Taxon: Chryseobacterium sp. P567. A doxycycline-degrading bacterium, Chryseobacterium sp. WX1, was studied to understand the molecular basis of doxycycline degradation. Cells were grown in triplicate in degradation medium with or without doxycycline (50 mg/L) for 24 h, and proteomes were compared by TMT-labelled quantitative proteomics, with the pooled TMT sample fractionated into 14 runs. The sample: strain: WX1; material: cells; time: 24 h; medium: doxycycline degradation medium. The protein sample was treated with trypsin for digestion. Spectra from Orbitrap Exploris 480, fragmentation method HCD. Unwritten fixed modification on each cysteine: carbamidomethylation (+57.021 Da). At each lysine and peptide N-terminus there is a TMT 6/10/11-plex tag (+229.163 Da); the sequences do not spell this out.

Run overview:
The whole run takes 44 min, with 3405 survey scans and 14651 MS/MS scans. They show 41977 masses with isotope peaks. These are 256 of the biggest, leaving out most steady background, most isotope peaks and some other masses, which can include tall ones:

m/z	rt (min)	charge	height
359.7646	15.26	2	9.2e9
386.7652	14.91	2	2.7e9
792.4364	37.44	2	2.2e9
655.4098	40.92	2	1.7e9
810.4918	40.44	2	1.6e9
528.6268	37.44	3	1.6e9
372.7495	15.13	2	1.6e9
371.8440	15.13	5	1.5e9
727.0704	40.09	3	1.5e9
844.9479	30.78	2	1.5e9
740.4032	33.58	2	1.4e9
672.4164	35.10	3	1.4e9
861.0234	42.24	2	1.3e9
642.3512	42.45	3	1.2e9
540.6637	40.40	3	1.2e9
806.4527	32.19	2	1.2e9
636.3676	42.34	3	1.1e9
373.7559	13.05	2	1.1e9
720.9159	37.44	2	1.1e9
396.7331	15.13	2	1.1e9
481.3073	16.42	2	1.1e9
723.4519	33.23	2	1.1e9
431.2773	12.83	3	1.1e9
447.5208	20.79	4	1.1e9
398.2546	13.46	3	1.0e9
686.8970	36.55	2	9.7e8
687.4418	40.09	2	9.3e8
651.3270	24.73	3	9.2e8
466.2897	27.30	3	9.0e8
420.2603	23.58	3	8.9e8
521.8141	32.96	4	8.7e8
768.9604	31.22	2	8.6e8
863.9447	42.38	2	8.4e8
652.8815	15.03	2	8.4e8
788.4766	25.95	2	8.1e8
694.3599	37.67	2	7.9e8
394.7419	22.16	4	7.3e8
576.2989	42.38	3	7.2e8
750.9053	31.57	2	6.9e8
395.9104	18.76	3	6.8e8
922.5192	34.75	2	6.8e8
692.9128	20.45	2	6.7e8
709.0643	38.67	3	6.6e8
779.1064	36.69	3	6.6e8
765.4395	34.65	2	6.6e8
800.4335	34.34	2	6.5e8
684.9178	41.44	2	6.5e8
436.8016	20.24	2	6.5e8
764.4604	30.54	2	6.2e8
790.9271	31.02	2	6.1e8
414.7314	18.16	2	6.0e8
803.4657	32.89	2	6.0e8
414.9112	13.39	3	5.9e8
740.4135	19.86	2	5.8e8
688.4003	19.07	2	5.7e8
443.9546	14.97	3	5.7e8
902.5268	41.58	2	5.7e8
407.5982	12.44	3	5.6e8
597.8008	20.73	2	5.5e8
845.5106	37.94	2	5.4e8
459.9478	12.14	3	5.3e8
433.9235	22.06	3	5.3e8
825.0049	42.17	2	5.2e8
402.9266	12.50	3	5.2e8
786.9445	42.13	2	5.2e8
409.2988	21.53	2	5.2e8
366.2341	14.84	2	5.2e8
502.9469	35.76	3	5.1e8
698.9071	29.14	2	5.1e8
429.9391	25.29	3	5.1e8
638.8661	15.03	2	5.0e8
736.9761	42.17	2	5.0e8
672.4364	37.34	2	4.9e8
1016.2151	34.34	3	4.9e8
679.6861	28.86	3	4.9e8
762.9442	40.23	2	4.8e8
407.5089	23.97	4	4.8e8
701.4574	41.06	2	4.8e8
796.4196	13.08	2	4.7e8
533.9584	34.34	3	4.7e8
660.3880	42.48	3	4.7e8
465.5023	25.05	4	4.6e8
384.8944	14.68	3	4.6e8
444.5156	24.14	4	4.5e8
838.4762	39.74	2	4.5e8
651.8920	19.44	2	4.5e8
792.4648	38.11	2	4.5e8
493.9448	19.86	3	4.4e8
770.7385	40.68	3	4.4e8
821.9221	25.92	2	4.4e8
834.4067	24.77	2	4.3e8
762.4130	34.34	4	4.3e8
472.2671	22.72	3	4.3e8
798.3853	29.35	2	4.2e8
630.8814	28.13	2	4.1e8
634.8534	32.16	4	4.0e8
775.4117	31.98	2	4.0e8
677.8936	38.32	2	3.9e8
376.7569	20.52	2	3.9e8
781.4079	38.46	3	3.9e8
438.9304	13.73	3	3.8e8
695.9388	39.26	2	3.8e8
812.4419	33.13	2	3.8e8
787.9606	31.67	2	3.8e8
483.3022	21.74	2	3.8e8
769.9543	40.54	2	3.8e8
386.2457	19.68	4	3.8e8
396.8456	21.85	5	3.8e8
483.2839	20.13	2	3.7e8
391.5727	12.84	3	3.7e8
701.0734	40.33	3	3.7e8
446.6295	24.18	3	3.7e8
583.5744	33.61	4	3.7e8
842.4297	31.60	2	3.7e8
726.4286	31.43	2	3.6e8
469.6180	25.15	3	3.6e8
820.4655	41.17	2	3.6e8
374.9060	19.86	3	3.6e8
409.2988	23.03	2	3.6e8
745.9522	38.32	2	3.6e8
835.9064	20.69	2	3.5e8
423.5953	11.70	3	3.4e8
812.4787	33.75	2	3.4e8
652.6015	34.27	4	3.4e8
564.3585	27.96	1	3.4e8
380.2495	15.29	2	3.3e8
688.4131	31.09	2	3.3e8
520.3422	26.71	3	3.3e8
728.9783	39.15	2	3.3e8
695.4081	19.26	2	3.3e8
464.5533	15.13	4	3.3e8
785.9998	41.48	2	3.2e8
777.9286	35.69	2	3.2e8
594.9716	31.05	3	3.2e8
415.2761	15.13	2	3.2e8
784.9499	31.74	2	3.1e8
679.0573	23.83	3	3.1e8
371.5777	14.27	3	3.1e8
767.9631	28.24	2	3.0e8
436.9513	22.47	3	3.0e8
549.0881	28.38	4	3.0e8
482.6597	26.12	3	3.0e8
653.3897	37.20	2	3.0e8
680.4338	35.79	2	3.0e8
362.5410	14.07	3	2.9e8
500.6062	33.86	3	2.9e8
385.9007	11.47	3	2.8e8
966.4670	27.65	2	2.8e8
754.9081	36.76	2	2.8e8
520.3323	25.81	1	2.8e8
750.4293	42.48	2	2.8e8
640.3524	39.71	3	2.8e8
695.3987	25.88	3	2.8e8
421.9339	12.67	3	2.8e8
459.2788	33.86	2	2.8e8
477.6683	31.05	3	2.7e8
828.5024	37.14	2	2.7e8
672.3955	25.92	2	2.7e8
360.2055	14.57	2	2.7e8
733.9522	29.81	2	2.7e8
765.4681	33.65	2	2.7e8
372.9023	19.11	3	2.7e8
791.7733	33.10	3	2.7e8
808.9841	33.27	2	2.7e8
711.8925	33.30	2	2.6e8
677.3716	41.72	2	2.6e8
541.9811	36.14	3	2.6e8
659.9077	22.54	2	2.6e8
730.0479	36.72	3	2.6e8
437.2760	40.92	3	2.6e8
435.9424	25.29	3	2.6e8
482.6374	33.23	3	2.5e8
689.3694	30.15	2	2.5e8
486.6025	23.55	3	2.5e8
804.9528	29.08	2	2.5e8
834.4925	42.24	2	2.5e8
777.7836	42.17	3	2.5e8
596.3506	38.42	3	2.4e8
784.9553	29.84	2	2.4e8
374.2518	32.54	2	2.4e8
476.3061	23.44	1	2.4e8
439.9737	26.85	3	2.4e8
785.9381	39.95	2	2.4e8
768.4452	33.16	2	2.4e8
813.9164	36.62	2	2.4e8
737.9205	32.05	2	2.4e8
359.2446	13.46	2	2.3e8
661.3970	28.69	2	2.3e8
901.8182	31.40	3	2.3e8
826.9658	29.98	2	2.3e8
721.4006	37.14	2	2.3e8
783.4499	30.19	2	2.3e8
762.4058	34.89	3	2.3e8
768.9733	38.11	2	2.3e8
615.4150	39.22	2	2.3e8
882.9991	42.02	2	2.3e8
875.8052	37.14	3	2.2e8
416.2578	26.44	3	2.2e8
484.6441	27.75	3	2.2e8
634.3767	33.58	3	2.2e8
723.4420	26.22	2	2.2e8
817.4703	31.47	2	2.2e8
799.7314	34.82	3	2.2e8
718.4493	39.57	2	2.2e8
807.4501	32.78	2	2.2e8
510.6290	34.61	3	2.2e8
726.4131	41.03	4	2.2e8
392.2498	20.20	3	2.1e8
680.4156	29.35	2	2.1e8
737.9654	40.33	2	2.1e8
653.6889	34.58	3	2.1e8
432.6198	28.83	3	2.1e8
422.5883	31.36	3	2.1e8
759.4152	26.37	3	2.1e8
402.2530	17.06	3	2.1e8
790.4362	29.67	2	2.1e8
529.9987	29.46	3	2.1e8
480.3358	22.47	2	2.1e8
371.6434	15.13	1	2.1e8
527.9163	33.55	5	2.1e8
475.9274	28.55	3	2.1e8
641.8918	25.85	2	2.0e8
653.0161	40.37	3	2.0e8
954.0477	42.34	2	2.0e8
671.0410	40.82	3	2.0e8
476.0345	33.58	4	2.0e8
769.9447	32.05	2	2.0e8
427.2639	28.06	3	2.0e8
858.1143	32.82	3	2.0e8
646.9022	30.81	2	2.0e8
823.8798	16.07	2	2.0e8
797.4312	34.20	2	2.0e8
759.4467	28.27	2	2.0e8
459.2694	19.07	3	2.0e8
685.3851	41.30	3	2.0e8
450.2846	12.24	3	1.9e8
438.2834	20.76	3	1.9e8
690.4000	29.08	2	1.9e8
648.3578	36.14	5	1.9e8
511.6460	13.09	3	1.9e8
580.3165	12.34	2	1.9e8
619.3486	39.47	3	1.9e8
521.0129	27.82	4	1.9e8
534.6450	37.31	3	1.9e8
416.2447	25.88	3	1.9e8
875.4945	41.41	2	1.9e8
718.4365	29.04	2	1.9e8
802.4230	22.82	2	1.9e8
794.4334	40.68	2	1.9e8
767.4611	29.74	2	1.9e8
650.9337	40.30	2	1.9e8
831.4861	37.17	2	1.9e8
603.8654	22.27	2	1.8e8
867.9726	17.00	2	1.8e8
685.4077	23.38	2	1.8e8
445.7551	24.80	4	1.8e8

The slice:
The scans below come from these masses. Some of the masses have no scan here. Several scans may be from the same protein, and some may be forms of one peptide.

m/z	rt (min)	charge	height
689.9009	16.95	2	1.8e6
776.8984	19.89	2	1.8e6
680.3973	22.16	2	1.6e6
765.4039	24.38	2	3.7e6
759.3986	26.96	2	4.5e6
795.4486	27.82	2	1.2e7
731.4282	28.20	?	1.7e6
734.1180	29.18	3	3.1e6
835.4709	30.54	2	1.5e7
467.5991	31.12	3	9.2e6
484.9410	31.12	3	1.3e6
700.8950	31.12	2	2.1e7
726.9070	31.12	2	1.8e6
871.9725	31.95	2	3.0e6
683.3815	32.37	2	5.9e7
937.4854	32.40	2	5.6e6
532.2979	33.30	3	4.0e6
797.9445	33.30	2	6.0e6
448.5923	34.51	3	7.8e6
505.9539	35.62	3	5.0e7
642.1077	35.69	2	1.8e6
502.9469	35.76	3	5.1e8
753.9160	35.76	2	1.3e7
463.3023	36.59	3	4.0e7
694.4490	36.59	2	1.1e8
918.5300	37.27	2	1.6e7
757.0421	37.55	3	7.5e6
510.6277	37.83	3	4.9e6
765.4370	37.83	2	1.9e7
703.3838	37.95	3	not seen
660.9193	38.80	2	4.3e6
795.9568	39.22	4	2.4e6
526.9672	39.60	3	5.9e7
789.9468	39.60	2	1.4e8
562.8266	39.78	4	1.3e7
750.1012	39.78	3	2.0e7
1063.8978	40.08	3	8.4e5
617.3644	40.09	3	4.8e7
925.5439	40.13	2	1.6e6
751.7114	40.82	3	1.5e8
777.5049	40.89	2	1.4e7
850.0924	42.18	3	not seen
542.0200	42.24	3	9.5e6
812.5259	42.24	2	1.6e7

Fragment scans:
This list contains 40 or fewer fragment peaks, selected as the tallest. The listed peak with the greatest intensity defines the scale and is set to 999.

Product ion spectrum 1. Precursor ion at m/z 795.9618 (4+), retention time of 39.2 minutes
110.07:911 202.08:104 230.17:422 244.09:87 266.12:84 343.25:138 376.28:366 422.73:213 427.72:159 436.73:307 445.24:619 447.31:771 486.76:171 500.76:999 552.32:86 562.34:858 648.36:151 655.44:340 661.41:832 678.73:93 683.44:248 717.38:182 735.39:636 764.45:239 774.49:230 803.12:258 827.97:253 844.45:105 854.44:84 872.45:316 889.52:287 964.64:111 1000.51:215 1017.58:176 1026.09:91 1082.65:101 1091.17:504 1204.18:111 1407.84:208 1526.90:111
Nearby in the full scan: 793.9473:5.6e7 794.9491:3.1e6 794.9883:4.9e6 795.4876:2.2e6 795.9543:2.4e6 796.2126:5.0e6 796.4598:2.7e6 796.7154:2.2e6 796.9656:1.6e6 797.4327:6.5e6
Annotation:
376.28  y1
447.31  y2
562.34  y3
661.41  y4
774.49  y5
889.52  y6
1017.58  y7
1526.90  y12
1091.17  y16²⁺
648.36  b4
735.39  b5
872.45  b6
436.73  b6²⁺
1000.51  b7
500.76  b7²⁺
827.97  b11²⁺
552.32  b11³⁺
1026.09  b15²⁺
1204.18  b18²⁺
803.12  b18³⁺
717.38  b5-H2O
854.44  b6-H2O
427.72  b6-H2O²⁺
844.45  a6
244.09  int. QD
266.12  int. HQ
655.44  int. PTVK
110.07  imm(H)
230.17  tag ion
Top hit: MVSTSHQPTVKPVISLQDIVDAK
Assignment confidence: firm, 99%

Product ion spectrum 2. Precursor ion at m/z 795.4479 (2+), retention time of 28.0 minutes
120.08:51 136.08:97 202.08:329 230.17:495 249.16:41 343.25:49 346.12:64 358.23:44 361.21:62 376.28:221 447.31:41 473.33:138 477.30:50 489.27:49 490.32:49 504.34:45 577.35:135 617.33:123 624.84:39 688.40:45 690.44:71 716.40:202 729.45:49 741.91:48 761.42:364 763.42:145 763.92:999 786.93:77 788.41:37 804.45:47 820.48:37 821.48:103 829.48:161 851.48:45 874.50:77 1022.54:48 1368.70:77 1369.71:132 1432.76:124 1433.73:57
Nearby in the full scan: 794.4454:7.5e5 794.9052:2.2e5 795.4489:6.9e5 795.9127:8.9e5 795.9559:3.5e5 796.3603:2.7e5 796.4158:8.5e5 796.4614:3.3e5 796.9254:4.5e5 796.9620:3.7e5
Annotation:
376.28  y1
504.34  y2
761.42  y4
874.50  y5
361.21  b1
489.27  b2
617.33  b3
716.40  b4
829.48  b5
688.40  a4
786.93  parent-NH3²⁺
230.17  tag ion
Top hit: MQQVIPCQK
Assignment confidence: firm, 99%

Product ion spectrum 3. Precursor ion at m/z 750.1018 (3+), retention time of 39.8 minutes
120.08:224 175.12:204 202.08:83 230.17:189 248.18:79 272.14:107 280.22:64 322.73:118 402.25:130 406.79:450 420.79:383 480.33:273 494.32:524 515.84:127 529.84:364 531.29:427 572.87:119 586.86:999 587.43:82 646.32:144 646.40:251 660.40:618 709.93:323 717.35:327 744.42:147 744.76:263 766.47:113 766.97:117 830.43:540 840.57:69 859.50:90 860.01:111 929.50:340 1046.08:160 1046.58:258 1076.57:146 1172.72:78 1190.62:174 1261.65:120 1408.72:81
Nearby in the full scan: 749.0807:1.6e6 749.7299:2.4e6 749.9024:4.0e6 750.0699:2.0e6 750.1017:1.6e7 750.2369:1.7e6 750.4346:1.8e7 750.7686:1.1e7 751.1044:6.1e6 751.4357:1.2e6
Annotation:
175.12  y1
402.25  y3
531.29  y4
646.32  y5
717.35  y6
830.43  y7
929.50  y8
1076.57  y9
1190.62  y10
1261.65  y11
1408.72  y12
587.43  b1
322.73  b2²⁺
840.57  b4
420.79  b4²⁺
494.32  b5²⁺
529.84  b6²⁺
1172.72  b7
586.86  b7²⁺
660.40  b8²⁺
709.93  b9²⁺
766.47  b10²⁺
859.50  b12²⁺
272.14  y2-NH3
744.42  parent-NH3³⁺
120.08  imm(F)
230.17  tag ion
744.76  parent-NH3³⁺ M+1
766.97  b10²⁺ M+1
860.01  b12²⁺ M+1
Top hit: KGPVFANFVLADEINR
Assignment confidence: firm, 99%

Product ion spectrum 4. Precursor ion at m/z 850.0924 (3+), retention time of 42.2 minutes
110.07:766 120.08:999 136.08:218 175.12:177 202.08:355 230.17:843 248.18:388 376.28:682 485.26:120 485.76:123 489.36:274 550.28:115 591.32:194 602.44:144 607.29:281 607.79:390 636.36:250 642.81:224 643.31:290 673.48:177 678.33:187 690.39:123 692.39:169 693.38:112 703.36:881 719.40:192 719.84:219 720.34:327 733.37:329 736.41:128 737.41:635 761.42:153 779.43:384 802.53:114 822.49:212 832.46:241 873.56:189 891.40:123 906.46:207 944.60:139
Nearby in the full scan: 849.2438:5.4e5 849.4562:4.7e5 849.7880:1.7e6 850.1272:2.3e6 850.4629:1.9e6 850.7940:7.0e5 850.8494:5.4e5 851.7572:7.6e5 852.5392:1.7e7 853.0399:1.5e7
Annotation:
376.28  y1
891.40  b6
485.26  b3-H2O
120.08  imm(F)
230.17  tag ion
Top hit: SADWSDTFSIIEFNENSK
Assignment confidence: tentative, 55%

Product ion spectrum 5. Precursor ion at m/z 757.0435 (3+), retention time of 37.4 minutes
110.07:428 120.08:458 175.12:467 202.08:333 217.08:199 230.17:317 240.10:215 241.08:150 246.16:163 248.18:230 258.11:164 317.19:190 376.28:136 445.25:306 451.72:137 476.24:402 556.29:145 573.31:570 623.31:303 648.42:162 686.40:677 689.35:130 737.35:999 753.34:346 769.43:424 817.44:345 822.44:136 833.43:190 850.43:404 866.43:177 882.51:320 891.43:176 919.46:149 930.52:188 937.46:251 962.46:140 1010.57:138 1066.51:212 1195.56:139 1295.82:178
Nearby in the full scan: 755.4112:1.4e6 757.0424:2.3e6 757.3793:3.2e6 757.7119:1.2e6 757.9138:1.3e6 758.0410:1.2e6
Annotation:
175.12  y1
246.16  y2
317.19  y3
445.25  y4
573.31  y5
686.40  y6
833.43  y7
476.24  b2
623.31  b3
737.35  b4
850.43  b5
937.46  b6
1066.51  b7
1195.56  b8
556.29  y5-NH3
769.43  y7-CH4SO
882.51  y8-CH4SO
1010.57  y9-CH4SO
919.46  b6-H2O
822.44  a5
217.08  int. SE
240.10  int. EQ-H2O
258.11  int. EQ
120.08  imm(F)
230.17  tag ion
Top hit: MDFNLSEEQLM[Oxidation]IQQAAR
Assignment confidence: firm, 99%

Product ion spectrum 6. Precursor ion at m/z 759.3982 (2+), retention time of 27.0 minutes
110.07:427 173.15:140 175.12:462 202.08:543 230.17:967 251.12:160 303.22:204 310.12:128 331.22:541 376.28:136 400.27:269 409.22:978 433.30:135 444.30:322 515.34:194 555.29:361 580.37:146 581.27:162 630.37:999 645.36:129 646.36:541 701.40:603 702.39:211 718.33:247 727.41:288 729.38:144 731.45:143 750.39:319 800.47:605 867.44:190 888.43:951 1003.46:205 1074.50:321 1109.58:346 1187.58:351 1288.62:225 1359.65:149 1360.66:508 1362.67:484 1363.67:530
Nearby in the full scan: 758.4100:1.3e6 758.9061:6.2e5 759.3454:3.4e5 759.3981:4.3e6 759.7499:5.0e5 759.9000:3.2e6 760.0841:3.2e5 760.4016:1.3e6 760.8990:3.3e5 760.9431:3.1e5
Annotation:
175.12  y1
409.22  y3
581.27  y5
718.33  y6
888.43  y8
1003.46  y9
1074.50  y10
1187.58  y11
331.22  b1
444.30  b2
515.34  b3
630.37  b4
701.40  b5
800.47  b6
1109.58  b9
555.29  b9²⁺
303.22  a1
750.39  parent-H2O²⁺
310.12  int. HGD
110.07  imm(H)
230.17  tag ion
Top hit: TLADAVHGDFSR
Assignment confidence: firm, 99%

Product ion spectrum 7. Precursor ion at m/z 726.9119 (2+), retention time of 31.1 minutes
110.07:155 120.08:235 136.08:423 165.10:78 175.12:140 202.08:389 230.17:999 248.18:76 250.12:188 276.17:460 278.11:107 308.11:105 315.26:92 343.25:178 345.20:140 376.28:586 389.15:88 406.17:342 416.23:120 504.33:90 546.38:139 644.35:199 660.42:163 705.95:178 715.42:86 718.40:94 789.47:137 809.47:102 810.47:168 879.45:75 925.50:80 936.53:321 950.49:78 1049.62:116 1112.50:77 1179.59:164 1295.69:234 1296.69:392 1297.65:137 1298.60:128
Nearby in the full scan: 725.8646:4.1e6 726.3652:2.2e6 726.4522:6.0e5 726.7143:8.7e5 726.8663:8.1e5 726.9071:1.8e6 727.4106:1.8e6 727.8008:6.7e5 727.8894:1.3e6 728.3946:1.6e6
Annotation:
376.28  y1
504.33  y2
809.47  y5
345.20  b1
416.23  b2
644.35  b4
120.08  imm(F)
230.17  tag ion
Top hit: DALN[Deamidated]SFAQK
Assignment confidence: good, 95%

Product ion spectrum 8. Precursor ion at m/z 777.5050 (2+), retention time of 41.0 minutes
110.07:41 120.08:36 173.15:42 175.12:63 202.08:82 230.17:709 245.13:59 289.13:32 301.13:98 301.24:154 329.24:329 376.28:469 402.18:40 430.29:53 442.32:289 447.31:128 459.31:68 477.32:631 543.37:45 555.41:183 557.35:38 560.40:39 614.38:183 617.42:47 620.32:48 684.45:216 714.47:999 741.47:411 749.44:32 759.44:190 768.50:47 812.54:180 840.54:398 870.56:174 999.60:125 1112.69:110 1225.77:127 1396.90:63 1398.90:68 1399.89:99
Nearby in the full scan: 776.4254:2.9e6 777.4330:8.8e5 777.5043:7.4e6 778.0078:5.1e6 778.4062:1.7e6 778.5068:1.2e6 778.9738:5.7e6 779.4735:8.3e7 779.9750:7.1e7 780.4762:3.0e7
Annotation:
376.28  y1
447.31  y2
560.40  y3
617.42  y4
714.47  y5
870.56  y7
999.60  y8
1112.69  y9
1225.77  y10
329.24  b1
442.32  b2
555.41  b3
684.45  b4
741.47  b5
840.54  b6
430.29  y2-NH3
543.37  y3-NH3
301.24  a1
812.54  a6
768.50  parent-H2O²⁺
230.17  tag ion
Top hit: VLLEGVPGLAK
Assignment confidence: firm, 99%

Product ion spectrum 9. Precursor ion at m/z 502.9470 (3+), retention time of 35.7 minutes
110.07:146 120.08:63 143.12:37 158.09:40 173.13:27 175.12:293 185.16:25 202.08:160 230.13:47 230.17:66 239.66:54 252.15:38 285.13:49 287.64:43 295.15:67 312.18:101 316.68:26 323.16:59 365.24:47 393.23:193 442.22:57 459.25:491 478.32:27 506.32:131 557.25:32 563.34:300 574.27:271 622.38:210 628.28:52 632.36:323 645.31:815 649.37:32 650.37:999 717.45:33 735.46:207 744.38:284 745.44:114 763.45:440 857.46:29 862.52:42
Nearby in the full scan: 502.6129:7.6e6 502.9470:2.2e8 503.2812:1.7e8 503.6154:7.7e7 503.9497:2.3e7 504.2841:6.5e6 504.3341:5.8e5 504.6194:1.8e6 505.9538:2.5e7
Annotation:
175.12  y1
312.18  y2
459.25  y3
230.13  y3²⁺
574.27  y4
287.64  y4²⁺
645.31  y5
323.16  y5²⁺
744.38  y6
857.46  y7
393.23  b1
506.32  b2
563.34  b3
650.37  b4
763.45  b5
862.52  b6
158.09  y1-NH3
295.15  y2-NH3
442.22  y3-NH3
557.25  y4-NH3
628.28  y5-NH3
632.36  b4-H2O
745.44  b5-H2O
365.24  a1
478.32  a2
622.38  a4
735.46  a5
285.13  int. FH
110.07  imm(H)
120.08  imm(F)
230.17  tag ion
Top hit: YIGSLVADFHR
Assignment confidence: firm, 99%

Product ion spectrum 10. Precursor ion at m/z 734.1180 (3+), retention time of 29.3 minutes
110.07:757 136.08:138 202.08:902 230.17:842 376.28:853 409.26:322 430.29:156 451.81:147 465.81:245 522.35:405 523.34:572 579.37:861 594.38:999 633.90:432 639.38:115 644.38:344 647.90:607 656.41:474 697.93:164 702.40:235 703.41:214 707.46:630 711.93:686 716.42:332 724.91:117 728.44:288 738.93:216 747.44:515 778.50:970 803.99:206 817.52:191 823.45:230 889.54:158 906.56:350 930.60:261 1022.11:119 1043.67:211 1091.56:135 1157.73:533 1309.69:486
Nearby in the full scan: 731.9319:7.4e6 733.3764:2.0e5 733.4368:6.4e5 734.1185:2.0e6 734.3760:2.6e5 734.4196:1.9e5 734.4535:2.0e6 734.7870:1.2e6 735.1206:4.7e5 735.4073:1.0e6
Annotation:
376.28  y1
523.34  y2
594.38  y3
707.46  y4
778.50  y5
906.56  y6
817.52  b3
409.26  b3²⁺
930.60  b4
465.81  b4²⁺
522.35  b5²⁺
1157.73  b6
579.37  b6²⁺
647.90  b7²⁺
711.93  b8²⁺
747.44  b9²⁺
803.99  b10²⁺
889.54  y6-NH3
639.38  b7-NH3²⁺
703.41  b8-NH3²⁺
738.93  b9-NH3²⁺
728.44  parent-NH3³⁺
110.07  imm(H)
230.17  tag ion
Top hit: KTEIINHQAIAFK
Assignment confidence: firm, 99%

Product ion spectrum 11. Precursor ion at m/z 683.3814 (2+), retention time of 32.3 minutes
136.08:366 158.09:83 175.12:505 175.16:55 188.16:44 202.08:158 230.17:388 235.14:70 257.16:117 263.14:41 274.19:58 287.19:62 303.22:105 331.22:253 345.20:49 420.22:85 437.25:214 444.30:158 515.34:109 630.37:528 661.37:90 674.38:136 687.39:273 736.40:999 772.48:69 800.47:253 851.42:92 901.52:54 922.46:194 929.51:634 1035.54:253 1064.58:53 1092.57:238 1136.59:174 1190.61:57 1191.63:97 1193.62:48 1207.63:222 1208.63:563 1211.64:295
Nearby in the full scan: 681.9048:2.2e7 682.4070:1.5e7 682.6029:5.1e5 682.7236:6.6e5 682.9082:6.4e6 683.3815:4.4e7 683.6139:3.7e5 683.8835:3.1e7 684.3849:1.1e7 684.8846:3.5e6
Annotation:
175.12  y1
274.19  y2
437.25  y3
736.40  y6
851.42  y7
922.46  y8
1035.54  y9
331.22  b1
444.30  b2
515.34  b3
630.37  b4
687.39  b5
800.47  b6
929.51  b7
1092.57  b8
158.09  y1-NH3
257.16  y2-NH3
420.22  y3-NH3
661.37  y5-H2O
303.22  a1
772.48  a6
901.52  a7
1064.58  a8
674.38  parent-H2O²⁺
235.14  int. YV-CO
263.14  int. YV
136.08  imm(Y)
230.17  tag ion
Top hit: TLADGLEYVR
Assignment confidence: firm, 99%

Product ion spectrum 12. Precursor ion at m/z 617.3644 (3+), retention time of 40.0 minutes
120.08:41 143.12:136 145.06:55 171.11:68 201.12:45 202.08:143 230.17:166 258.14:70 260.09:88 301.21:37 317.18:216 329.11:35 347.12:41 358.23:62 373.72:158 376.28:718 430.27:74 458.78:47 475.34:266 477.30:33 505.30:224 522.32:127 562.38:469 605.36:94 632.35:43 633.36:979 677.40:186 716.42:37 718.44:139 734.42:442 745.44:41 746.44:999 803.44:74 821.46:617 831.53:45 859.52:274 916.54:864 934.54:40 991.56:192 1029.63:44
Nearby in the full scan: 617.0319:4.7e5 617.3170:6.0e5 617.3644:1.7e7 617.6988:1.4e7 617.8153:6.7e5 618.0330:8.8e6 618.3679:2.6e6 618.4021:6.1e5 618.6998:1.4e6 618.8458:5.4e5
Annotation:
376.28  y1
475.34  y2
934.54  y7
991.56  y8
301.21  b1
358.23  b2
505.30  b3
633.36  b4
746.44  b5
859.52  b6
916.54  b7
477.30  a3
605.36  a4
718.44  a5
831.53  a6
143.12  int. LG-CO
145.06  int. SG
171.11  int. LG
201.12  int. TV
260.09  int. SGD
120.08  imm(F)
230.17  tag ion
Top hit: AGFQLLGVSGDTVK
Assignment confidence: good, 90%

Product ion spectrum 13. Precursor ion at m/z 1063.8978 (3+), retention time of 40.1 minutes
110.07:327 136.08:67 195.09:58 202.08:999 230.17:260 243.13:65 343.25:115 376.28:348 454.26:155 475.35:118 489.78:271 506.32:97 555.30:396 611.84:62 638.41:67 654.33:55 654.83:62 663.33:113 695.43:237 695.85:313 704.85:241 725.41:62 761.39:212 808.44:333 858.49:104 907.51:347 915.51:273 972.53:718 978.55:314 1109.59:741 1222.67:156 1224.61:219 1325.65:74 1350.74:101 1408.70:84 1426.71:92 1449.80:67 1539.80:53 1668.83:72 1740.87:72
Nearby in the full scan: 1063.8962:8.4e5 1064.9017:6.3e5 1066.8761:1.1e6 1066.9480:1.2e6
Annotation:
376.28  y1
475.35  y2
638.41  y3
695.43  y4
858.49  y5
915.51  y6
972.53  y7
555.30  y8²⁺
1222.67  y9
611.84  y9²⁺
1350.74  y10
1449.80  y11
725.41  y11²⁺
343.25  b1
506.32  b2
808.44  b5
907.51  b6
978.55  b7
1109.59  b8
1224.61  b9
1325.65  b10
1426.71  b11
1539.80  b12
1668.83  b13
1408.70  b11-H2O
195.09  int. HG
243.13  int. IE
110.07  imm(H)
136.08  imm(Y)
230.17  tag ion
Top hit: LYSSQVAMDTTIEAVQIHGGYGYVK as its M+1 isotope
Assignment confidence: firm, 99%

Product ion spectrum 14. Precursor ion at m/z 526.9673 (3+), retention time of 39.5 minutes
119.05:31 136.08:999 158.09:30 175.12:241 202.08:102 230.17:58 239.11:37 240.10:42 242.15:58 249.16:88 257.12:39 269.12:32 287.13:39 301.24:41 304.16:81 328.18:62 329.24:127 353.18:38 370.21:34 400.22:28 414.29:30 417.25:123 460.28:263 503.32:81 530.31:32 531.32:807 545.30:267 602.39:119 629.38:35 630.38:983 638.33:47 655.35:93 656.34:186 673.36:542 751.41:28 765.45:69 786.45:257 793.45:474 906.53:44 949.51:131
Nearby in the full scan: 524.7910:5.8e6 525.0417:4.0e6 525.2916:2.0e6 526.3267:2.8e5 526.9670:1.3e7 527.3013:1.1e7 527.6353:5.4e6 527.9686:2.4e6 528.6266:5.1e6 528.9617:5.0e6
Annotation:
175.12  y1
304.16  y2
417.25  y3
545.30  y4
673.36  y5
786.45  y6
949.51  y7
329.24  b1
460.28  b2
531.32  b3
630.38  b4
793.45  b5
906.53  b6
158.09  y1-NH3
287.13  y2-NH3
400.22  y3-NH3
655.35  y5-H2O
656.34  y5-NH3
328.18  y5-H2O²⁺
301.24  a1
503.32  a3
602.39  a4
765.45  a5
242.15  int. IQ
257.12  int. QQ
370.21  int. IQQ
136.08  imm(Y)
230.17  tag ion
Top hit: VMAVYIQQLER
Assignment confidence: firm, 99%

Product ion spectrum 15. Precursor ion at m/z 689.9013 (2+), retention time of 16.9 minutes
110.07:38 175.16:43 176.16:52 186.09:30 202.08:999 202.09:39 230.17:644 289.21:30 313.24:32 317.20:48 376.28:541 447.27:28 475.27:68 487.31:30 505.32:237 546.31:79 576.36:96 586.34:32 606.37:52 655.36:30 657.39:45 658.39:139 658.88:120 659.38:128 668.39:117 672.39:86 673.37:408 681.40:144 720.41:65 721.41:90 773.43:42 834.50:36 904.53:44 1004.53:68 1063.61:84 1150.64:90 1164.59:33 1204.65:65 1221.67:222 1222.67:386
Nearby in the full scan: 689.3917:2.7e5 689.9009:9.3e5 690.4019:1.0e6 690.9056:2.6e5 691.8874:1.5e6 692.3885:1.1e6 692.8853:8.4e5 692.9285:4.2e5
Annotation:
376.28  y1
505.32  y2
606.37  y3
720.41  y4
904.53  y6
317.20  b1
475.27  b3
546.31  b4
773.43  b6
487.31  y2-H2O
289.21  a1
447.27  a3
230.17  tag ion
Top hit: SGTAINTEK
Assignment confidence: firm, 99%

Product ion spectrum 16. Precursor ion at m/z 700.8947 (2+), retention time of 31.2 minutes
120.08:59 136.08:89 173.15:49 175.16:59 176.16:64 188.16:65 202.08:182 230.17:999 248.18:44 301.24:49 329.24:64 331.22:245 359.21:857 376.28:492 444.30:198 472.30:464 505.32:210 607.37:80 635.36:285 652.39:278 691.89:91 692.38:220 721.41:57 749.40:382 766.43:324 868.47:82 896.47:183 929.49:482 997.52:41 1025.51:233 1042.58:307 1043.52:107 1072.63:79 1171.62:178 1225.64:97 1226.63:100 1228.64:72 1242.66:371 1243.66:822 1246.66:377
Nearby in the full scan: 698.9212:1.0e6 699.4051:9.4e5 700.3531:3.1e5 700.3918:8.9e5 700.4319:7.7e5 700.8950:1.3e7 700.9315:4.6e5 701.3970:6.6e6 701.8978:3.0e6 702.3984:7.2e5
Annotation:
376.28  y1
505.32  y2
652.39  y3
766.43  y4
929.49  y5
1042.58  y6
359.21  b1
472.30  b2
635.36  b3
749.40  b4
896.47  b5
1025.51  b6
331.22  a1
444.30  a2
607.37  a3
721.41  a4
868.47  a5
997.52  a6
691.89  parent-H2O²⁺
692.38  parent-NH3²⁺
120.08  imm(F)
136.08  imm(Y)
230.17  tag ion
Top hit: EIYNFEK
Assignment confidence: firm, 99%

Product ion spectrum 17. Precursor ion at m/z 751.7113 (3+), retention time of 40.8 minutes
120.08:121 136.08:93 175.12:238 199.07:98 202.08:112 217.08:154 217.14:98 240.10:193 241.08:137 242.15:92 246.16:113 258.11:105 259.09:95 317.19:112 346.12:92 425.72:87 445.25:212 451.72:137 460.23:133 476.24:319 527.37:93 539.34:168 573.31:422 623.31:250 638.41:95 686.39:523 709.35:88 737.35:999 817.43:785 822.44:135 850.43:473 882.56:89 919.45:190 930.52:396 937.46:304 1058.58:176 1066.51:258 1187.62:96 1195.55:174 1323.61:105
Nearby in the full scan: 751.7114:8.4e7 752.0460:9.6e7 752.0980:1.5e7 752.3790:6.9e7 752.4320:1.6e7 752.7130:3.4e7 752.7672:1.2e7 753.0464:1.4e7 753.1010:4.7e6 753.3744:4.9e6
Compared with scan 5, the neutral mass is about 16.00 Da lighter. Shared peaks include that scan's b7, b8, y1, y2, y3, y4, y5 and y6. Moved by the same mass: scan 5's y7 to 817.43.
Annotation:
175.12  y1
246.16  y2
317.19  y3
445.25  y4
573.31  y5
686.39  y6
817.43  y7
930.52  y8
1058.58  y9
1187.62  y10
476.24  b2
623.31  b3
737.35  b4
850.43  b5
937.46  b6
1066.51  b7
1195.55  b8
1323.61  b9
919.45  b6-H2O
709.35  a4
822.44  a5
199.07  int. SE-H2O
217.08  int. SE
240.10  int. EQ-H2O
241.08  int. EE-H2O
242.15  int. QL
258.11  int. EQ
259.09  int. EE
346.12  int. SEE
120.08  imm(F)
Top hit: MDFNLSEEQLMIQQAAR
Assignment confidence: firm, 99%

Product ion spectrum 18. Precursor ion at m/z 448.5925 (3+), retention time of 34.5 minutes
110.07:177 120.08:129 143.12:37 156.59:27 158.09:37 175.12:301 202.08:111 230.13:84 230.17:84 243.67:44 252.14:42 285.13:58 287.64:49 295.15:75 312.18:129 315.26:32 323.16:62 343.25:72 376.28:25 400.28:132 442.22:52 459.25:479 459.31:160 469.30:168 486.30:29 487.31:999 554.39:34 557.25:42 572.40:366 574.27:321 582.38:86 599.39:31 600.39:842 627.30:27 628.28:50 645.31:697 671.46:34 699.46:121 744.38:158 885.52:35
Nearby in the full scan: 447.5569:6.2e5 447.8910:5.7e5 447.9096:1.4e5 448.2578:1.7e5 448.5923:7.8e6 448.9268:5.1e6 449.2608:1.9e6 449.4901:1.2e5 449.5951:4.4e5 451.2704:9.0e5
Compared with scan 9, this peptide measures about 163.06 Da lighter. Shared peaks include that scan's y2, y3, y3²⁺, y4, y4²⁺, y5, y5²⁺ and y6. Shifted by that mass: scan 9's b2 to 343.25 (b1 here), b3 to 400.28 (b2 here), b4 to 487.31 (b3 here), b5 to 600.39 (b4 here), b6 to 699.46 (b5 here).
Annotation:
175.12  y1
312.18  y2
156.59  y2²⁺
459.25  y3
230.13  y3²⁺
574.27  y4
287.64  y4²⁺
645.31  y5
323.16  y5²⁺
744.38  y6
343.25  b1
400.28  b2
487.31  b3
600.39  b4
699.46  b5
885.52  b7
158.09  y1-NH3
295.15  y2-NH3
442.22  y3-NH3
557.25  y4-NH3
627.30  y5-H2O
628.28  y5-NH3
469.30  b3-H2O
582.38  b4-H2O
315.26  a1
459.31  a3
572.40  a4
671.46  a5
285.13  int. FH
110.07  imm(H)
120.08  imm(F)
230.17  tag ion
Top hit: IGSLVADFHR
Assignment confidence: firm, 99%

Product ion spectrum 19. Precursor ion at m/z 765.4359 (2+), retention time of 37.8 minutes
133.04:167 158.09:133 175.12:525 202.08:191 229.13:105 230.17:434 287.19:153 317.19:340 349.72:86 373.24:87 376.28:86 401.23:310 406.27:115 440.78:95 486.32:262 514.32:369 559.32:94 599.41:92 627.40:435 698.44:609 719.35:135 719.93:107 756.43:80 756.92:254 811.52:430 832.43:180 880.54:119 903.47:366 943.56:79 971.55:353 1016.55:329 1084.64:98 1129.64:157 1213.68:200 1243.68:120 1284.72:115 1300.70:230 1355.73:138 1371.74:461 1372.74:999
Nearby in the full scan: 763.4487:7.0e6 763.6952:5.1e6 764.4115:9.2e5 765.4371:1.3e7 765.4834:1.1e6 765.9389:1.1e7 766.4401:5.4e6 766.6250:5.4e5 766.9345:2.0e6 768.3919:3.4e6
Annotation:
175.12  y1
317.19  y3
559.32  y5
719.35  y6
832.43  y7
903.47  y8
1016.55  y9
1129.64  y10
1243.68  y11
287.19  b1
401.23  b2
514.32  b3
627.40  b4
698.44  b5
811.52  b6
971.55  b7
1084.64  b8
1213.68  b9
1284.72  b10
158.09  y1-NH3
229.13  y2-NH3
373.24  a2
486.32  a3
599.41  a4
943.56  a7
756.43  parent-H2O²⁺
756.92  parent-NH3²⁺
133.04  imm(C(cam))
230.17  tag ion
Top hit: GNLLALCIEAAR
Assignment confidence: firm, 99%

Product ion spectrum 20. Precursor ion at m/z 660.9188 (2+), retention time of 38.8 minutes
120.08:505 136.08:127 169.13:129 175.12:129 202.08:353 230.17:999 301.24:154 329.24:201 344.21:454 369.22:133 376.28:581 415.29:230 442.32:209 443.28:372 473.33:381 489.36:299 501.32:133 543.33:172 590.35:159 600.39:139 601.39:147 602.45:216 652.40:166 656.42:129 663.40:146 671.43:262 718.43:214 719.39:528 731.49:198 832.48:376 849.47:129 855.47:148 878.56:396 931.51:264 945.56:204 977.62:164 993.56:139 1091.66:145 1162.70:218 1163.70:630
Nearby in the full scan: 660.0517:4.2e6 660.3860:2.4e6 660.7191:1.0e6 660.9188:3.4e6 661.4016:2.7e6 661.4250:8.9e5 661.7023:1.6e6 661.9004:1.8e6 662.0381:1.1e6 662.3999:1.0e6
Annotation:
376.28  y1
489.36  y2
602.45  y3
731.49  y4
878.56  y5
977.62  y6
344.21  b1
443.28  b2
590.35  b3
719.39  b4
832.48  b5
945.56  b6
415.29  a2
652.40  parent-NH3²⁺
120.08  imm(F)
230.17  tag ion
Top hit: NVFEIIK
Assignment confidence: firm, 99%

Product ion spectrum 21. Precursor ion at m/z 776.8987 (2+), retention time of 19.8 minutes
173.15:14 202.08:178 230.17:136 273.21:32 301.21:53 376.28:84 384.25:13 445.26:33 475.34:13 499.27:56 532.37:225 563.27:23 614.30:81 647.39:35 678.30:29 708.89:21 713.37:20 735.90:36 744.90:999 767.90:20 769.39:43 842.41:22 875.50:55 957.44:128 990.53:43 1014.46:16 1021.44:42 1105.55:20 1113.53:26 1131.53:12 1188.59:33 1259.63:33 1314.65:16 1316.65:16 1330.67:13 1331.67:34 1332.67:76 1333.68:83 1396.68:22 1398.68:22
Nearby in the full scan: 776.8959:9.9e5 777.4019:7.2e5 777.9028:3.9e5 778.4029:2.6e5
Annotation:
376.28  y1
475.34  y2
532.37  y3
647.39  y4
875.50  y6
990.53  y7
1105.55  y8
301.21  b1
563.27  b3
678.30  b4
1021.44  b7
1188.59  y9-CH4SO
384.25  b2-CH4SO
499.27  b3-CH4SO
614.30  b4-CH4SO
713.37  b5-CH4SO
842.41  b6-CH4SO
957.44  b7-CH4SO
1014.46  b8-CH4SO
1113.53  b9-CH4SO
273.21  a1
744.90  parent-CH4SO²⁺
767.90  parent-H2O²⁺
230.17  tag ion
Top hit: AM[Oxidation]DDVEDGVK
Assignment confidence: firm, 99%

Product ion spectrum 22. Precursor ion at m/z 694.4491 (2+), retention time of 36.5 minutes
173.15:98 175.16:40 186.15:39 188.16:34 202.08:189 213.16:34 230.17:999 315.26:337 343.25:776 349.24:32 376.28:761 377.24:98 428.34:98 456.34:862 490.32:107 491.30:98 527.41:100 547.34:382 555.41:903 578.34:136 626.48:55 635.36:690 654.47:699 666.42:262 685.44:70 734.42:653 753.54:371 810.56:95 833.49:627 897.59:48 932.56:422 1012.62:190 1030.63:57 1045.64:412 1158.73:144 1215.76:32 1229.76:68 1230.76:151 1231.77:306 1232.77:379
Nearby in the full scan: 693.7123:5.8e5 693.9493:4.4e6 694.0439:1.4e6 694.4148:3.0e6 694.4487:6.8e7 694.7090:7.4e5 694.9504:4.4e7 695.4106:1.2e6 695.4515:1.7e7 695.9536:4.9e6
Annotation:
376.28  y1
491.30  y2
578.34  y3
635.36  y4
734.42  y5
833.49  y6
932.56  y7
1045.64  y8
343.25  b1
456.34  b2
555.41  b3
654.47  b4
753.54  b5
810.56  b6
897.59  b7
1012.62  b8
315.26  a1
428.34  a2
527.41  a3
626.48  a4
685.44  parent-H2O²⁺
213.16  int. LV
230.17  tag ion
Top hit: LLVVVGSDK
Assignment confidence: firm, 99%

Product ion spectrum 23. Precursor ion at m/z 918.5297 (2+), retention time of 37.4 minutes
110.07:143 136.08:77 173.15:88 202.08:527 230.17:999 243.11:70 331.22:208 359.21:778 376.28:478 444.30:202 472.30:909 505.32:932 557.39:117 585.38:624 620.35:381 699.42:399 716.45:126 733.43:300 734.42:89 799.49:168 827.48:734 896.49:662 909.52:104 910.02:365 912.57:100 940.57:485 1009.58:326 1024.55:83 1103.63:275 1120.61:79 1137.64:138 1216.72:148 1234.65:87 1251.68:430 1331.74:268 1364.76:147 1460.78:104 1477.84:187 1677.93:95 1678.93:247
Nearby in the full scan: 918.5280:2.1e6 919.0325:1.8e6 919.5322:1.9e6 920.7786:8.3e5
Annotation:
376.28  y1
505.32  y2
620.35  y3
733.43  y4
896.49  y5
1009.58  y6
1137.64  y7
1251.68  y8
1364.76  y9
1477.84  y10
359.21  b1
472.30  b2
585.38  b3
699.42  b4
827.48  b5
940.57  b6
1103.63  b7
1216.72  b8
1331.74  b9
1460.78  b10
1120.61  y7-NH3
1234.65  y8-NH3
331.22  a1
444.30  a2
557.39  a3
799.49  a5
912.57  a6
909.52  parent-H2O²⁺
910.02  parent-NH3²⁺
243.11  int. NQ
136.08  imm(Y)
230.17  tag ion
Top hit: ELINQIYLDEK
Assignment confidence: firm, 99%

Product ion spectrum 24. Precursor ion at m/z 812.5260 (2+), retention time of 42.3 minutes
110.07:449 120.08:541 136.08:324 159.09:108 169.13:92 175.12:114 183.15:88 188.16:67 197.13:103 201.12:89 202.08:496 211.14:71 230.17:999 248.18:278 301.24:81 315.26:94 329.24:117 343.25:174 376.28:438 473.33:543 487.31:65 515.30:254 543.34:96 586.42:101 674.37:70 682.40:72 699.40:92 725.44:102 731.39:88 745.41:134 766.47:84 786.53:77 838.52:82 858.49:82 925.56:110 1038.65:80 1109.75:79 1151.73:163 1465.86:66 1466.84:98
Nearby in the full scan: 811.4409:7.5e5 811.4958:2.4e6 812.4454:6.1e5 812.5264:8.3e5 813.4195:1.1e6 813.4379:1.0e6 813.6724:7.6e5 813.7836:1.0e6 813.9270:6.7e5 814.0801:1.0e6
Annotation:
376.28  y1
473.33  y2
586.42  y3
786.53  y5
1109.75  y8
329.24  b1
515.30  b3
725.44  b5
838.52  b6
925.56  b7
1038.65  b8
1151.73  b9
301.24  a1
487.31  a3
230.17  tag ion
Top hit: VGEPILSILPK
Assignment confidence: firm, 99%

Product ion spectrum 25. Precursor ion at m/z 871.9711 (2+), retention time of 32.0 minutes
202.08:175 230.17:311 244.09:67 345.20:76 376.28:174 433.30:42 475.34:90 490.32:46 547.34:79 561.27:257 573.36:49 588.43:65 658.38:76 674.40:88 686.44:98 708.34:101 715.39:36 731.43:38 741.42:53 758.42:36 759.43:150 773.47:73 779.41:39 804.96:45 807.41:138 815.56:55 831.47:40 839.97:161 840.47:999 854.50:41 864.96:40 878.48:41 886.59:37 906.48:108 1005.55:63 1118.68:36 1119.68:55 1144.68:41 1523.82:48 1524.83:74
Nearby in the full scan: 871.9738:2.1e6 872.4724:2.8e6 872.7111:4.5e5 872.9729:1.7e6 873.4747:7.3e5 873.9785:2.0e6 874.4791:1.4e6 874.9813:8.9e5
Annotation:
376.28  y1
490.32  y2
345.20  b1
561.27  b3
708.34  b4
807.41  b5
906.48  b6
1005.55  b7
573.36  y3-CH4SO
674.40  y4-CH4SO
773.47  y5-CH4SO
1118.68  y8-CH4SO
779.41  a5
878.48  a6
839.97  parent-CH4SO²⁺
230.17  tag ion
Top hit: DTDFVVVTM[Oxidation]NK
Assignment confidence: firm, 99%

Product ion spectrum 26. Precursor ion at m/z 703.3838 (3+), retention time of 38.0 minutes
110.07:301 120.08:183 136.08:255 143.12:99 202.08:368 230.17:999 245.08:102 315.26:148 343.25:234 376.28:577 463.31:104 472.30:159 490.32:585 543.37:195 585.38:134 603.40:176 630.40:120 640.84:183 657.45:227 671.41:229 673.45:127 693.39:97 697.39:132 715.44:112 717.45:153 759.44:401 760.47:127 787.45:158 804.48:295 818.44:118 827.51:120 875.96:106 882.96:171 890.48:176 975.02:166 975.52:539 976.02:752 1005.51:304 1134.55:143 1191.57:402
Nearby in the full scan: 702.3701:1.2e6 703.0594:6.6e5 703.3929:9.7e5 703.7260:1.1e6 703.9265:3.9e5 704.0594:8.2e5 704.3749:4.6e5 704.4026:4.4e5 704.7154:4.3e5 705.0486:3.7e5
Annotation:
376.28  y1
490.32  y2
603.40  y3
717.45  y4
804.48  y5
343.25  b1
543.37  b3
630.40  b4
759.44  b5
890.48  b6
1005.51  b7
1134.55  b8
1191.57  b9
787.45  y5-NH3
315.26  a1
245.08  int. DE
230.17  tag ion
Top hit: ISISQ[Deamidated]MDEGISNLNK
Assignment confidence: firm, 99%

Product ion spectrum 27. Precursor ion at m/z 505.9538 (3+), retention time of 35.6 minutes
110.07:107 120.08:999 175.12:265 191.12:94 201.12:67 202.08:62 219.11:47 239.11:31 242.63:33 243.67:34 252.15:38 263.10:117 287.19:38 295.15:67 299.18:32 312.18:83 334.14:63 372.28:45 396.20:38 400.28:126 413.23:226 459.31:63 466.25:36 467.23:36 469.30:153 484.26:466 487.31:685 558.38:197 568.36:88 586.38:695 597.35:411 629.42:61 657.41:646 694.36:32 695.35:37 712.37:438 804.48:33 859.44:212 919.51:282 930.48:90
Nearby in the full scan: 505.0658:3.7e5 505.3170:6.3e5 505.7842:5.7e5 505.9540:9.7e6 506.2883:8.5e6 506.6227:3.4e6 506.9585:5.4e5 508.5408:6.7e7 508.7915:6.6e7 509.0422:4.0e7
Annotation:
175.12  y1
312.18  y2
413.23  y3
484.26  y4
242.63  y4²⁺
597.35  y5
299.18  y5²⁺
712.37  y6
859.44  y7
930.48  y8
287.19  b1
400.28  b2
487.31  b3
586.38  b4
657.41  b5
804.48  b6
919.51  b7
295.15  y2-NH3
396.20  y3-NH3
466.25  y4-H2O
467.23  y4-NH3
694.36  y6-H2O
695.35  y6-NH3
469.30  b3-H2O
568.36  b4-H2O
372.28  a2
459.31  a3
558.38  a4
629.42  a5
191.12  int. AF-CO
201.12  int. LS
219.11  int. AF
239.11  int. TH
263.10  int. FD
334.14  int. AFD
110.07  imm(H)
120.08  imm(F)
Top hit: GLSVAFDLATHR
Assignment confidence: firm, 99%

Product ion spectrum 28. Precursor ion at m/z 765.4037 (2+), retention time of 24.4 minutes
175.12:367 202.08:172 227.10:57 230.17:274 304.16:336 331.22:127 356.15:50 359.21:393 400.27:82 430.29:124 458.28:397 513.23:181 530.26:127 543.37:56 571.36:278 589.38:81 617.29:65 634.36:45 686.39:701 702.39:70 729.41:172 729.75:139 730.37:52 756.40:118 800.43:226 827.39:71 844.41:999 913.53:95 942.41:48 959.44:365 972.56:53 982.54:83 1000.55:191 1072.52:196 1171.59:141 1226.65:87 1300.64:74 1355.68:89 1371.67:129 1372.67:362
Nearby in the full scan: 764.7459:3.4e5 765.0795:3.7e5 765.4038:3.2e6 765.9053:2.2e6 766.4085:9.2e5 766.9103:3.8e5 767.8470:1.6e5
Annotation:
175.12  y1
304.16  y2
530.26  y4
617.29  y5
730.37  y6
844.41  y7
959.44  y8
1072.52  y9
1171.59  y10
359.21  b1
458.28  b2
571.36  b3
686.39  b4
800.43  b5
913.53  b6
1000.55  b7
1226.65  b9
1355.68  b10
513.23  y4-NH3
827.39  y7-NH3
942.41  y8-NH3
982.54  b7-H2O
331.22  a1
430.29  a2
543.37  a3
972.56  a7
756.40  parent-H2O²⁺
227.10  int. PE
356.15  int. PEE
230.17  tag ion
Top hit: EVIN[Deamidated]NLSPEER
Assignment confidence: firm, 99%

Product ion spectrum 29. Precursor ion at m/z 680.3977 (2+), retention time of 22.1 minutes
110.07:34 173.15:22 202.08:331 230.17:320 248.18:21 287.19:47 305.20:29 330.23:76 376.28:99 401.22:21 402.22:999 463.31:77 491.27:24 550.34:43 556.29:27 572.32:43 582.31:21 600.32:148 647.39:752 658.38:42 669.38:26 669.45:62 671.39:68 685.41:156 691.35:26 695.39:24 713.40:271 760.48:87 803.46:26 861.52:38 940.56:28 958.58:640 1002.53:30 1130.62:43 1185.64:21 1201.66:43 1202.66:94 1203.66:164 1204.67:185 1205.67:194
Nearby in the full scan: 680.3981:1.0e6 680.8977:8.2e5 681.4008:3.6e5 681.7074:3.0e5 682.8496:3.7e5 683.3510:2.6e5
Annotation:
376.28  y1
463.31  y2
550.34  y3
647.39  y4
760.48  y5
861.52  y6
958.58  y7
287.19  b1
402.22  b2
600.32  b4
713.40  b5
940.56  y7-H2O
582.31  b4-H2O
695.39  b5-H2O
572.32  a4
685.41  a5
671.39  parent-H2O²⁺
230.17  tag ion
Top hit: GDPTLPSSK
Assignment confidence: firm, 99%

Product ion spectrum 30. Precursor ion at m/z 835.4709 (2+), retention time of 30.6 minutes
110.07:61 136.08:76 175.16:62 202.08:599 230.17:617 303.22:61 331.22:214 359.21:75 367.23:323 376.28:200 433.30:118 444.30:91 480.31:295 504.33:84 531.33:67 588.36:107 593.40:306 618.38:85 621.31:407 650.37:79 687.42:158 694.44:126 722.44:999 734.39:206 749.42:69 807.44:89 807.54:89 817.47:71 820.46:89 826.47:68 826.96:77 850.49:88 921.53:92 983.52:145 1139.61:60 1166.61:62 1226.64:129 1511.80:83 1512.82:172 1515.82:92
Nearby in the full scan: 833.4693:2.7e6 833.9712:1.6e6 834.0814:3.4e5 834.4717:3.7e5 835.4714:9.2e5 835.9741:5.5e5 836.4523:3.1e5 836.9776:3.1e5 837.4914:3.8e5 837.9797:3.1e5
Annotation:
376.28  y1
433.30  y2
504.33  y3
618.38  y4
749.42  y5
820.46  y6
983.52  y7
1139.61  y9
1226.64  y10
331.22  b1
444.30  b2
531.33  b3
588.36  b4
687.42  b5
850.49  b6
921.53  b7
1166.61  b9
303.22  a1
826.47  parent-H2O²⁺
826.96  parent-NH3²⁺
136.08  imm(Y)
230.17  tag ion
Top hit: TISGVYAMNAGK
Assignment confidence: firm, 99%

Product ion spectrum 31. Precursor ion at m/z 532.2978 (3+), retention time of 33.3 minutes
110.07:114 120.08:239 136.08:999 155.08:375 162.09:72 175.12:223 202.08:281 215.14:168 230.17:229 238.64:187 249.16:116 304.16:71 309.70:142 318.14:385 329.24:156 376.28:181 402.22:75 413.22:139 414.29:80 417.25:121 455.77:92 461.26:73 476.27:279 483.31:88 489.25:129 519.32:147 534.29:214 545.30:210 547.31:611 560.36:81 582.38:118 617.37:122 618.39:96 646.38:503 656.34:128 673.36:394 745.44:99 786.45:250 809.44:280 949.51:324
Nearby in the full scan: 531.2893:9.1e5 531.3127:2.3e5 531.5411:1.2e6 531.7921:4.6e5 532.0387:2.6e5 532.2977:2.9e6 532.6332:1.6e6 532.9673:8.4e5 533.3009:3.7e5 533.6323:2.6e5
Against scan 14, this peptide measures about 15.99 Da heavier. Recurring here: that scan's b1, y1, y2, y3, y4, y5, y6 and y7. Moved by the same mass: scan 14's b2 to 476.27, b3 to 547.31, b4 to 646.38, b5 to 809.44.
Annotation:
175.12  y1
304.16  y2
417.25  y3
545.30  y4
673.36  y5
786.45  y6
949.51  y7
329.24  b1
476.27  b2
547.31  b3
646.38  b4
809.44  b5
656.34  y5-NH3
483.31  b3-CH4SO
582.38  b4-CH4SO
745.44  b5-CH4SO
519.32  a3
618.39  a4
136.08  imm(Y)
230.17  tag ion
Top hit: VM[Oxidation]AVYIQQLER
Assignment confidence: firm, 99%

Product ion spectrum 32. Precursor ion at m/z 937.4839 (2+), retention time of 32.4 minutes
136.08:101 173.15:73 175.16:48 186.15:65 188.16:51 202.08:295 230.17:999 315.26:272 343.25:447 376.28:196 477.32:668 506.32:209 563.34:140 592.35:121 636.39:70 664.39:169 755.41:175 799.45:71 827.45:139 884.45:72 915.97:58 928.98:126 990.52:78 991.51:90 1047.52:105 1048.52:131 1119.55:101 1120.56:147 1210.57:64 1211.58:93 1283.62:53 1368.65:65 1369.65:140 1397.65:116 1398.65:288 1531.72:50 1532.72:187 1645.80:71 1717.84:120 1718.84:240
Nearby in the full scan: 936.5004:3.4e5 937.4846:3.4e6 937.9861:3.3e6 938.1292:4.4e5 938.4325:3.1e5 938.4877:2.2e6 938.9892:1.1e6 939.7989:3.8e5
Annotation:
376.28  y1
477.32  y2
592.35  y3
755.41  y4
884.45  y5
1047.52  y6
1210.57  y7
1368.65  y9
1531.72  y10
343.25  b1
506.32  b2
563.34  b3
664.39  b4
827.45  b5
990.52  b6
1119.55  b7
1397.65  b9
315.26  a1
636.39  a4
799.45  a5
1369.65  a9
928.98  parent-NH3²⁺
136.08  imm(Y)
230.17  tag ion
991.51  b6 M+1
1048.52  y6 M+1
1211.58  y7 M+1
Top hit: LYGTYYEYDTK
Assignment confidence: firm, 99%

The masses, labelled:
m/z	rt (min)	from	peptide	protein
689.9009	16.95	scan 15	SGTAINTEK	HlyD family efflux transporter periplasmic adaptor subunit (A0A411DSM0)
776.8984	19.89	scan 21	AM[Oxidation]DDVEDGVK	S9 family peptidase (A0A411DM74)
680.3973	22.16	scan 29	GDPTLPSSK	S9 family peptidase (A0A411DM74)
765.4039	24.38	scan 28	EVIN[Deamidated]NLSPEER	Periplasmic heavy metal sensor (A0A411DS53)
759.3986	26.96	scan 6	TLADAVHGDFSR	MoxR family ATPase (A0A411DJ11)
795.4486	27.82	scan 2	MQQVIPCQK	Periplasmic heavy metal sensor (A0A411DS53)
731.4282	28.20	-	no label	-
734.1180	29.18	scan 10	KTEIINHQAIAFK	Cyclohex-1-ene-1-carbonyl-CoA dehydrogenase (A0A411DLF9)
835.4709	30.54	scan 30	TISGVYAMNAGK	methylmalonyl-CoA mutase (A0A411DP90)
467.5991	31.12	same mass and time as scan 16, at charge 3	EIYNFEK	methylmalonyl-CoA mutase (A0A411DP90)
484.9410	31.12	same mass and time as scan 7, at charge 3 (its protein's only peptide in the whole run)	DALN[Deamidated]SFAQK	Uncharacterized protein (A0A1Z3VZE6) (rests on one peptide)
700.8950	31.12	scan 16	EIYNFEK	methylmalonyl-CoA mutase (A0A411DP90)
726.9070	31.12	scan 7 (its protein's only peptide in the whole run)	DALN[Deamidated]SFAQK	Uncharacterized protein (A0A1Z3VZE6) (rests on one peptide)
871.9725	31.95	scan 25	DTDFVVVTM[Oxidation]NK	S9 family peptidase (A0A411DM74)
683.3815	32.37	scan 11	TLADGLEYVR	methylmalonyl-CoA mutase (A0A411DP90)
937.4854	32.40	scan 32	LYGTYYEYDTK	S9 family peptidase (A0A411DM74)
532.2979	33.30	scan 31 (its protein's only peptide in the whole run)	VM[Oxidation]AVYIQQLER	Peptide chain release factor H (A0A411DP38) (rests on one peptide)
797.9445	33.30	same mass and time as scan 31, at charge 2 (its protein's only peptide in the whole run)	VM[Oxidation]AVYIQQLER	Peptide chain release factor H (A0A411DP38) (rests on one peptide)
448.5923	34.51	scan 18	IGSLVADFHR	fbp
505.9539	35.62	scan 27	GLSVAFDLATHR	methylmalonyl-CoA mutase (A0A411DP90)
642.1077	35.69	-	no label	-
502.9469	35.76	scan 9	YIGSLVADFHR	fbp
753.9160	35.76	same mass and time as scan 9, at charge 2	YIGSLVADFHR	fbp
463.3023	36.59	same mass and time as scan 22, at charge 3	LLVVVGSDK	S9 family peptidase (A0A411DM74)
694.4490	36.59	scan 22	LLVVVGSDK	S9 family peptidase (A0A411DM74)
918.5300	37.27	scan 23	ELINQIYLDEK	a variant or close relative of MoxR family ATPase (A0A411DJ11)
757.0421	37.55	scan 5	MDFNLSEEQLM[Oxidation]IQQAAR	Cyclohex-1-ene-1-carbonyl-CoA dehydrogenase (A0A411DLF9)
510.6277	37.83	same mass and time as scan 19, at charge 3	GNLLALCIEAAR	methylmalonyl-CoA mutase (A0A411DP90)
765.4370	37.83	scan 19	GNLLALCIEAAR	methylmalonyl-CoA mutase (A0A411DP90)
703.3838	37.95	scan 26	ISISQ[Deamidated]MDEGISNLNK	HlyD family efflux transporter periplasmic adaptor subunit (A0A411DSM0)
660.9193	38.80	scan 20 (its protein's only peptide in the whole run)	NVFEIIK	DUF4294 domain-containing protein (A0A411DTA9) (rests on one peptide)
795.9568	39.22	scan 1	MVSTSHQPTVKPVISLQDIVDAK	MoxR family ATPase (A0A411DJ11)
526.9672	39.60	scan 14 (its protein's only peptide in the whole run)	VMAVYIQQLER	Peptide chain release factor H (A0A411DP38) (rests on one peptide)
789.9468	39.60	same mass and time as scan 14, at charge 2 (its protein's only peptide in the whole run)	VMAVYIQQLER	Peptide chain release factor H (A0A411DP38) (rests on one peptide)
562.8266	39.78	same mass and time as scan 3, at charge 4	KGPVFANFVLADEINR	MoxR family ATPase (A0A411DJ11)
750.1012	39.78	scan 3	KGPVFANFVLADEINR	MoxR family ATPase (A0A411DJ11)
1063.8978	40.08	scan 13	LYSSQVAMDTTIEAVQIHGGYGYVK as its M+1 isotope	Cyclohex-1-ene-1-carbonyl-CoA dehydrogenase (A0A411DLF9)
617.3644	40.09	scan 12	AGFQLLGVSGDTVK	-
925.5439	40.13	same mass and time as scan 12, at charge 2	AGFQLLGVSGDTVK	-
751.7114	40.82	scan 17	MDFNLSEEQLMIQQAAR	Cyclohex-1-ene-1-carbonyl-CoA dehydrogenase (A0A411DLF9)
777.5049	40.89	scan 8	VLLEGVPGLAK	MoxR family ATPase (A0A411DJ11)
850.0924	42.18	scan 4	SADWSDTFSIIEFNENSK (uncertain)	S9 family peptidase (A0A411DM74), if the peptide is right
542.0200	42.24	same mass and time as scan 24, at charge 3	VGEPILSILPK	HlyD family efflux transporter periplasmic adaptor subunit (A0A411DSM0)
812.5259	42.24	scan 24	VGEPILSILPK	HlyD family efflux transporter periplasmic adaptor subunit (A0A411DSM0)

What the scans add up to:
- Scans 1, 3, 6, 8 and 23: 5 peptides of MoxR family ATPase (EU348_03875, A0A411DJ11, Chryseobacterium indologenes) or of its close relatives.
- Scans 2 and 28: 2 peptides of Periplasmic heavy metal sensor (EU348_19230, A0A411DS53, Chryseobacterium indologenes). These scans cover residues 35-45 and 128-136 of its 170 residues.
- Scans 5, 10, 13 and 17: 3 peptides of Cyclohex-1-ene-1-carbonyl-CoA dehydrogenase (EU348_08455, A0A411DLF9, Chryseobacterium indologenes). These scans cover residues 1-17, 272-284 and 321-345 of its 379 residues.
- Scans 9 and 18: 2 peptides of Fructose-1,6-bisphosphatase class 1 (fbp, A0A411DJ07, Chryseobacterium indologenes). These scans cover residues 245-255 of its 338 residues.
- Scans 11, 16, 19, 27 and 30: 5 peptides of methylmalonyl-CoA mutase (EU348_13470, A0A411DP90, Chryseobacterium indologenes). These scans cover residues 20-26, 97-108, 244-253, 510-521 and 546-557 of its 705 residues.
- Scans 15, 24 and 26: 3 peptides of HlyD family efflux transporter periplasmic adaptor subunit (EU348_20230, A0A411DSM0, Chryseobacterium indologenes). These scans cover residues 238-252, 255-263 and 314-324 of its 434 residues.
- Scans 21, 22, 25, 29 and 32: 5 peptides of S9 family peptidase (EU348_09810, A0A411DM74, Chryseobacterium indologenes). These scans cover residues 31-39, 166-176, 365-384 and 495-504 of its 667 residues. Scan 4 may belong here too.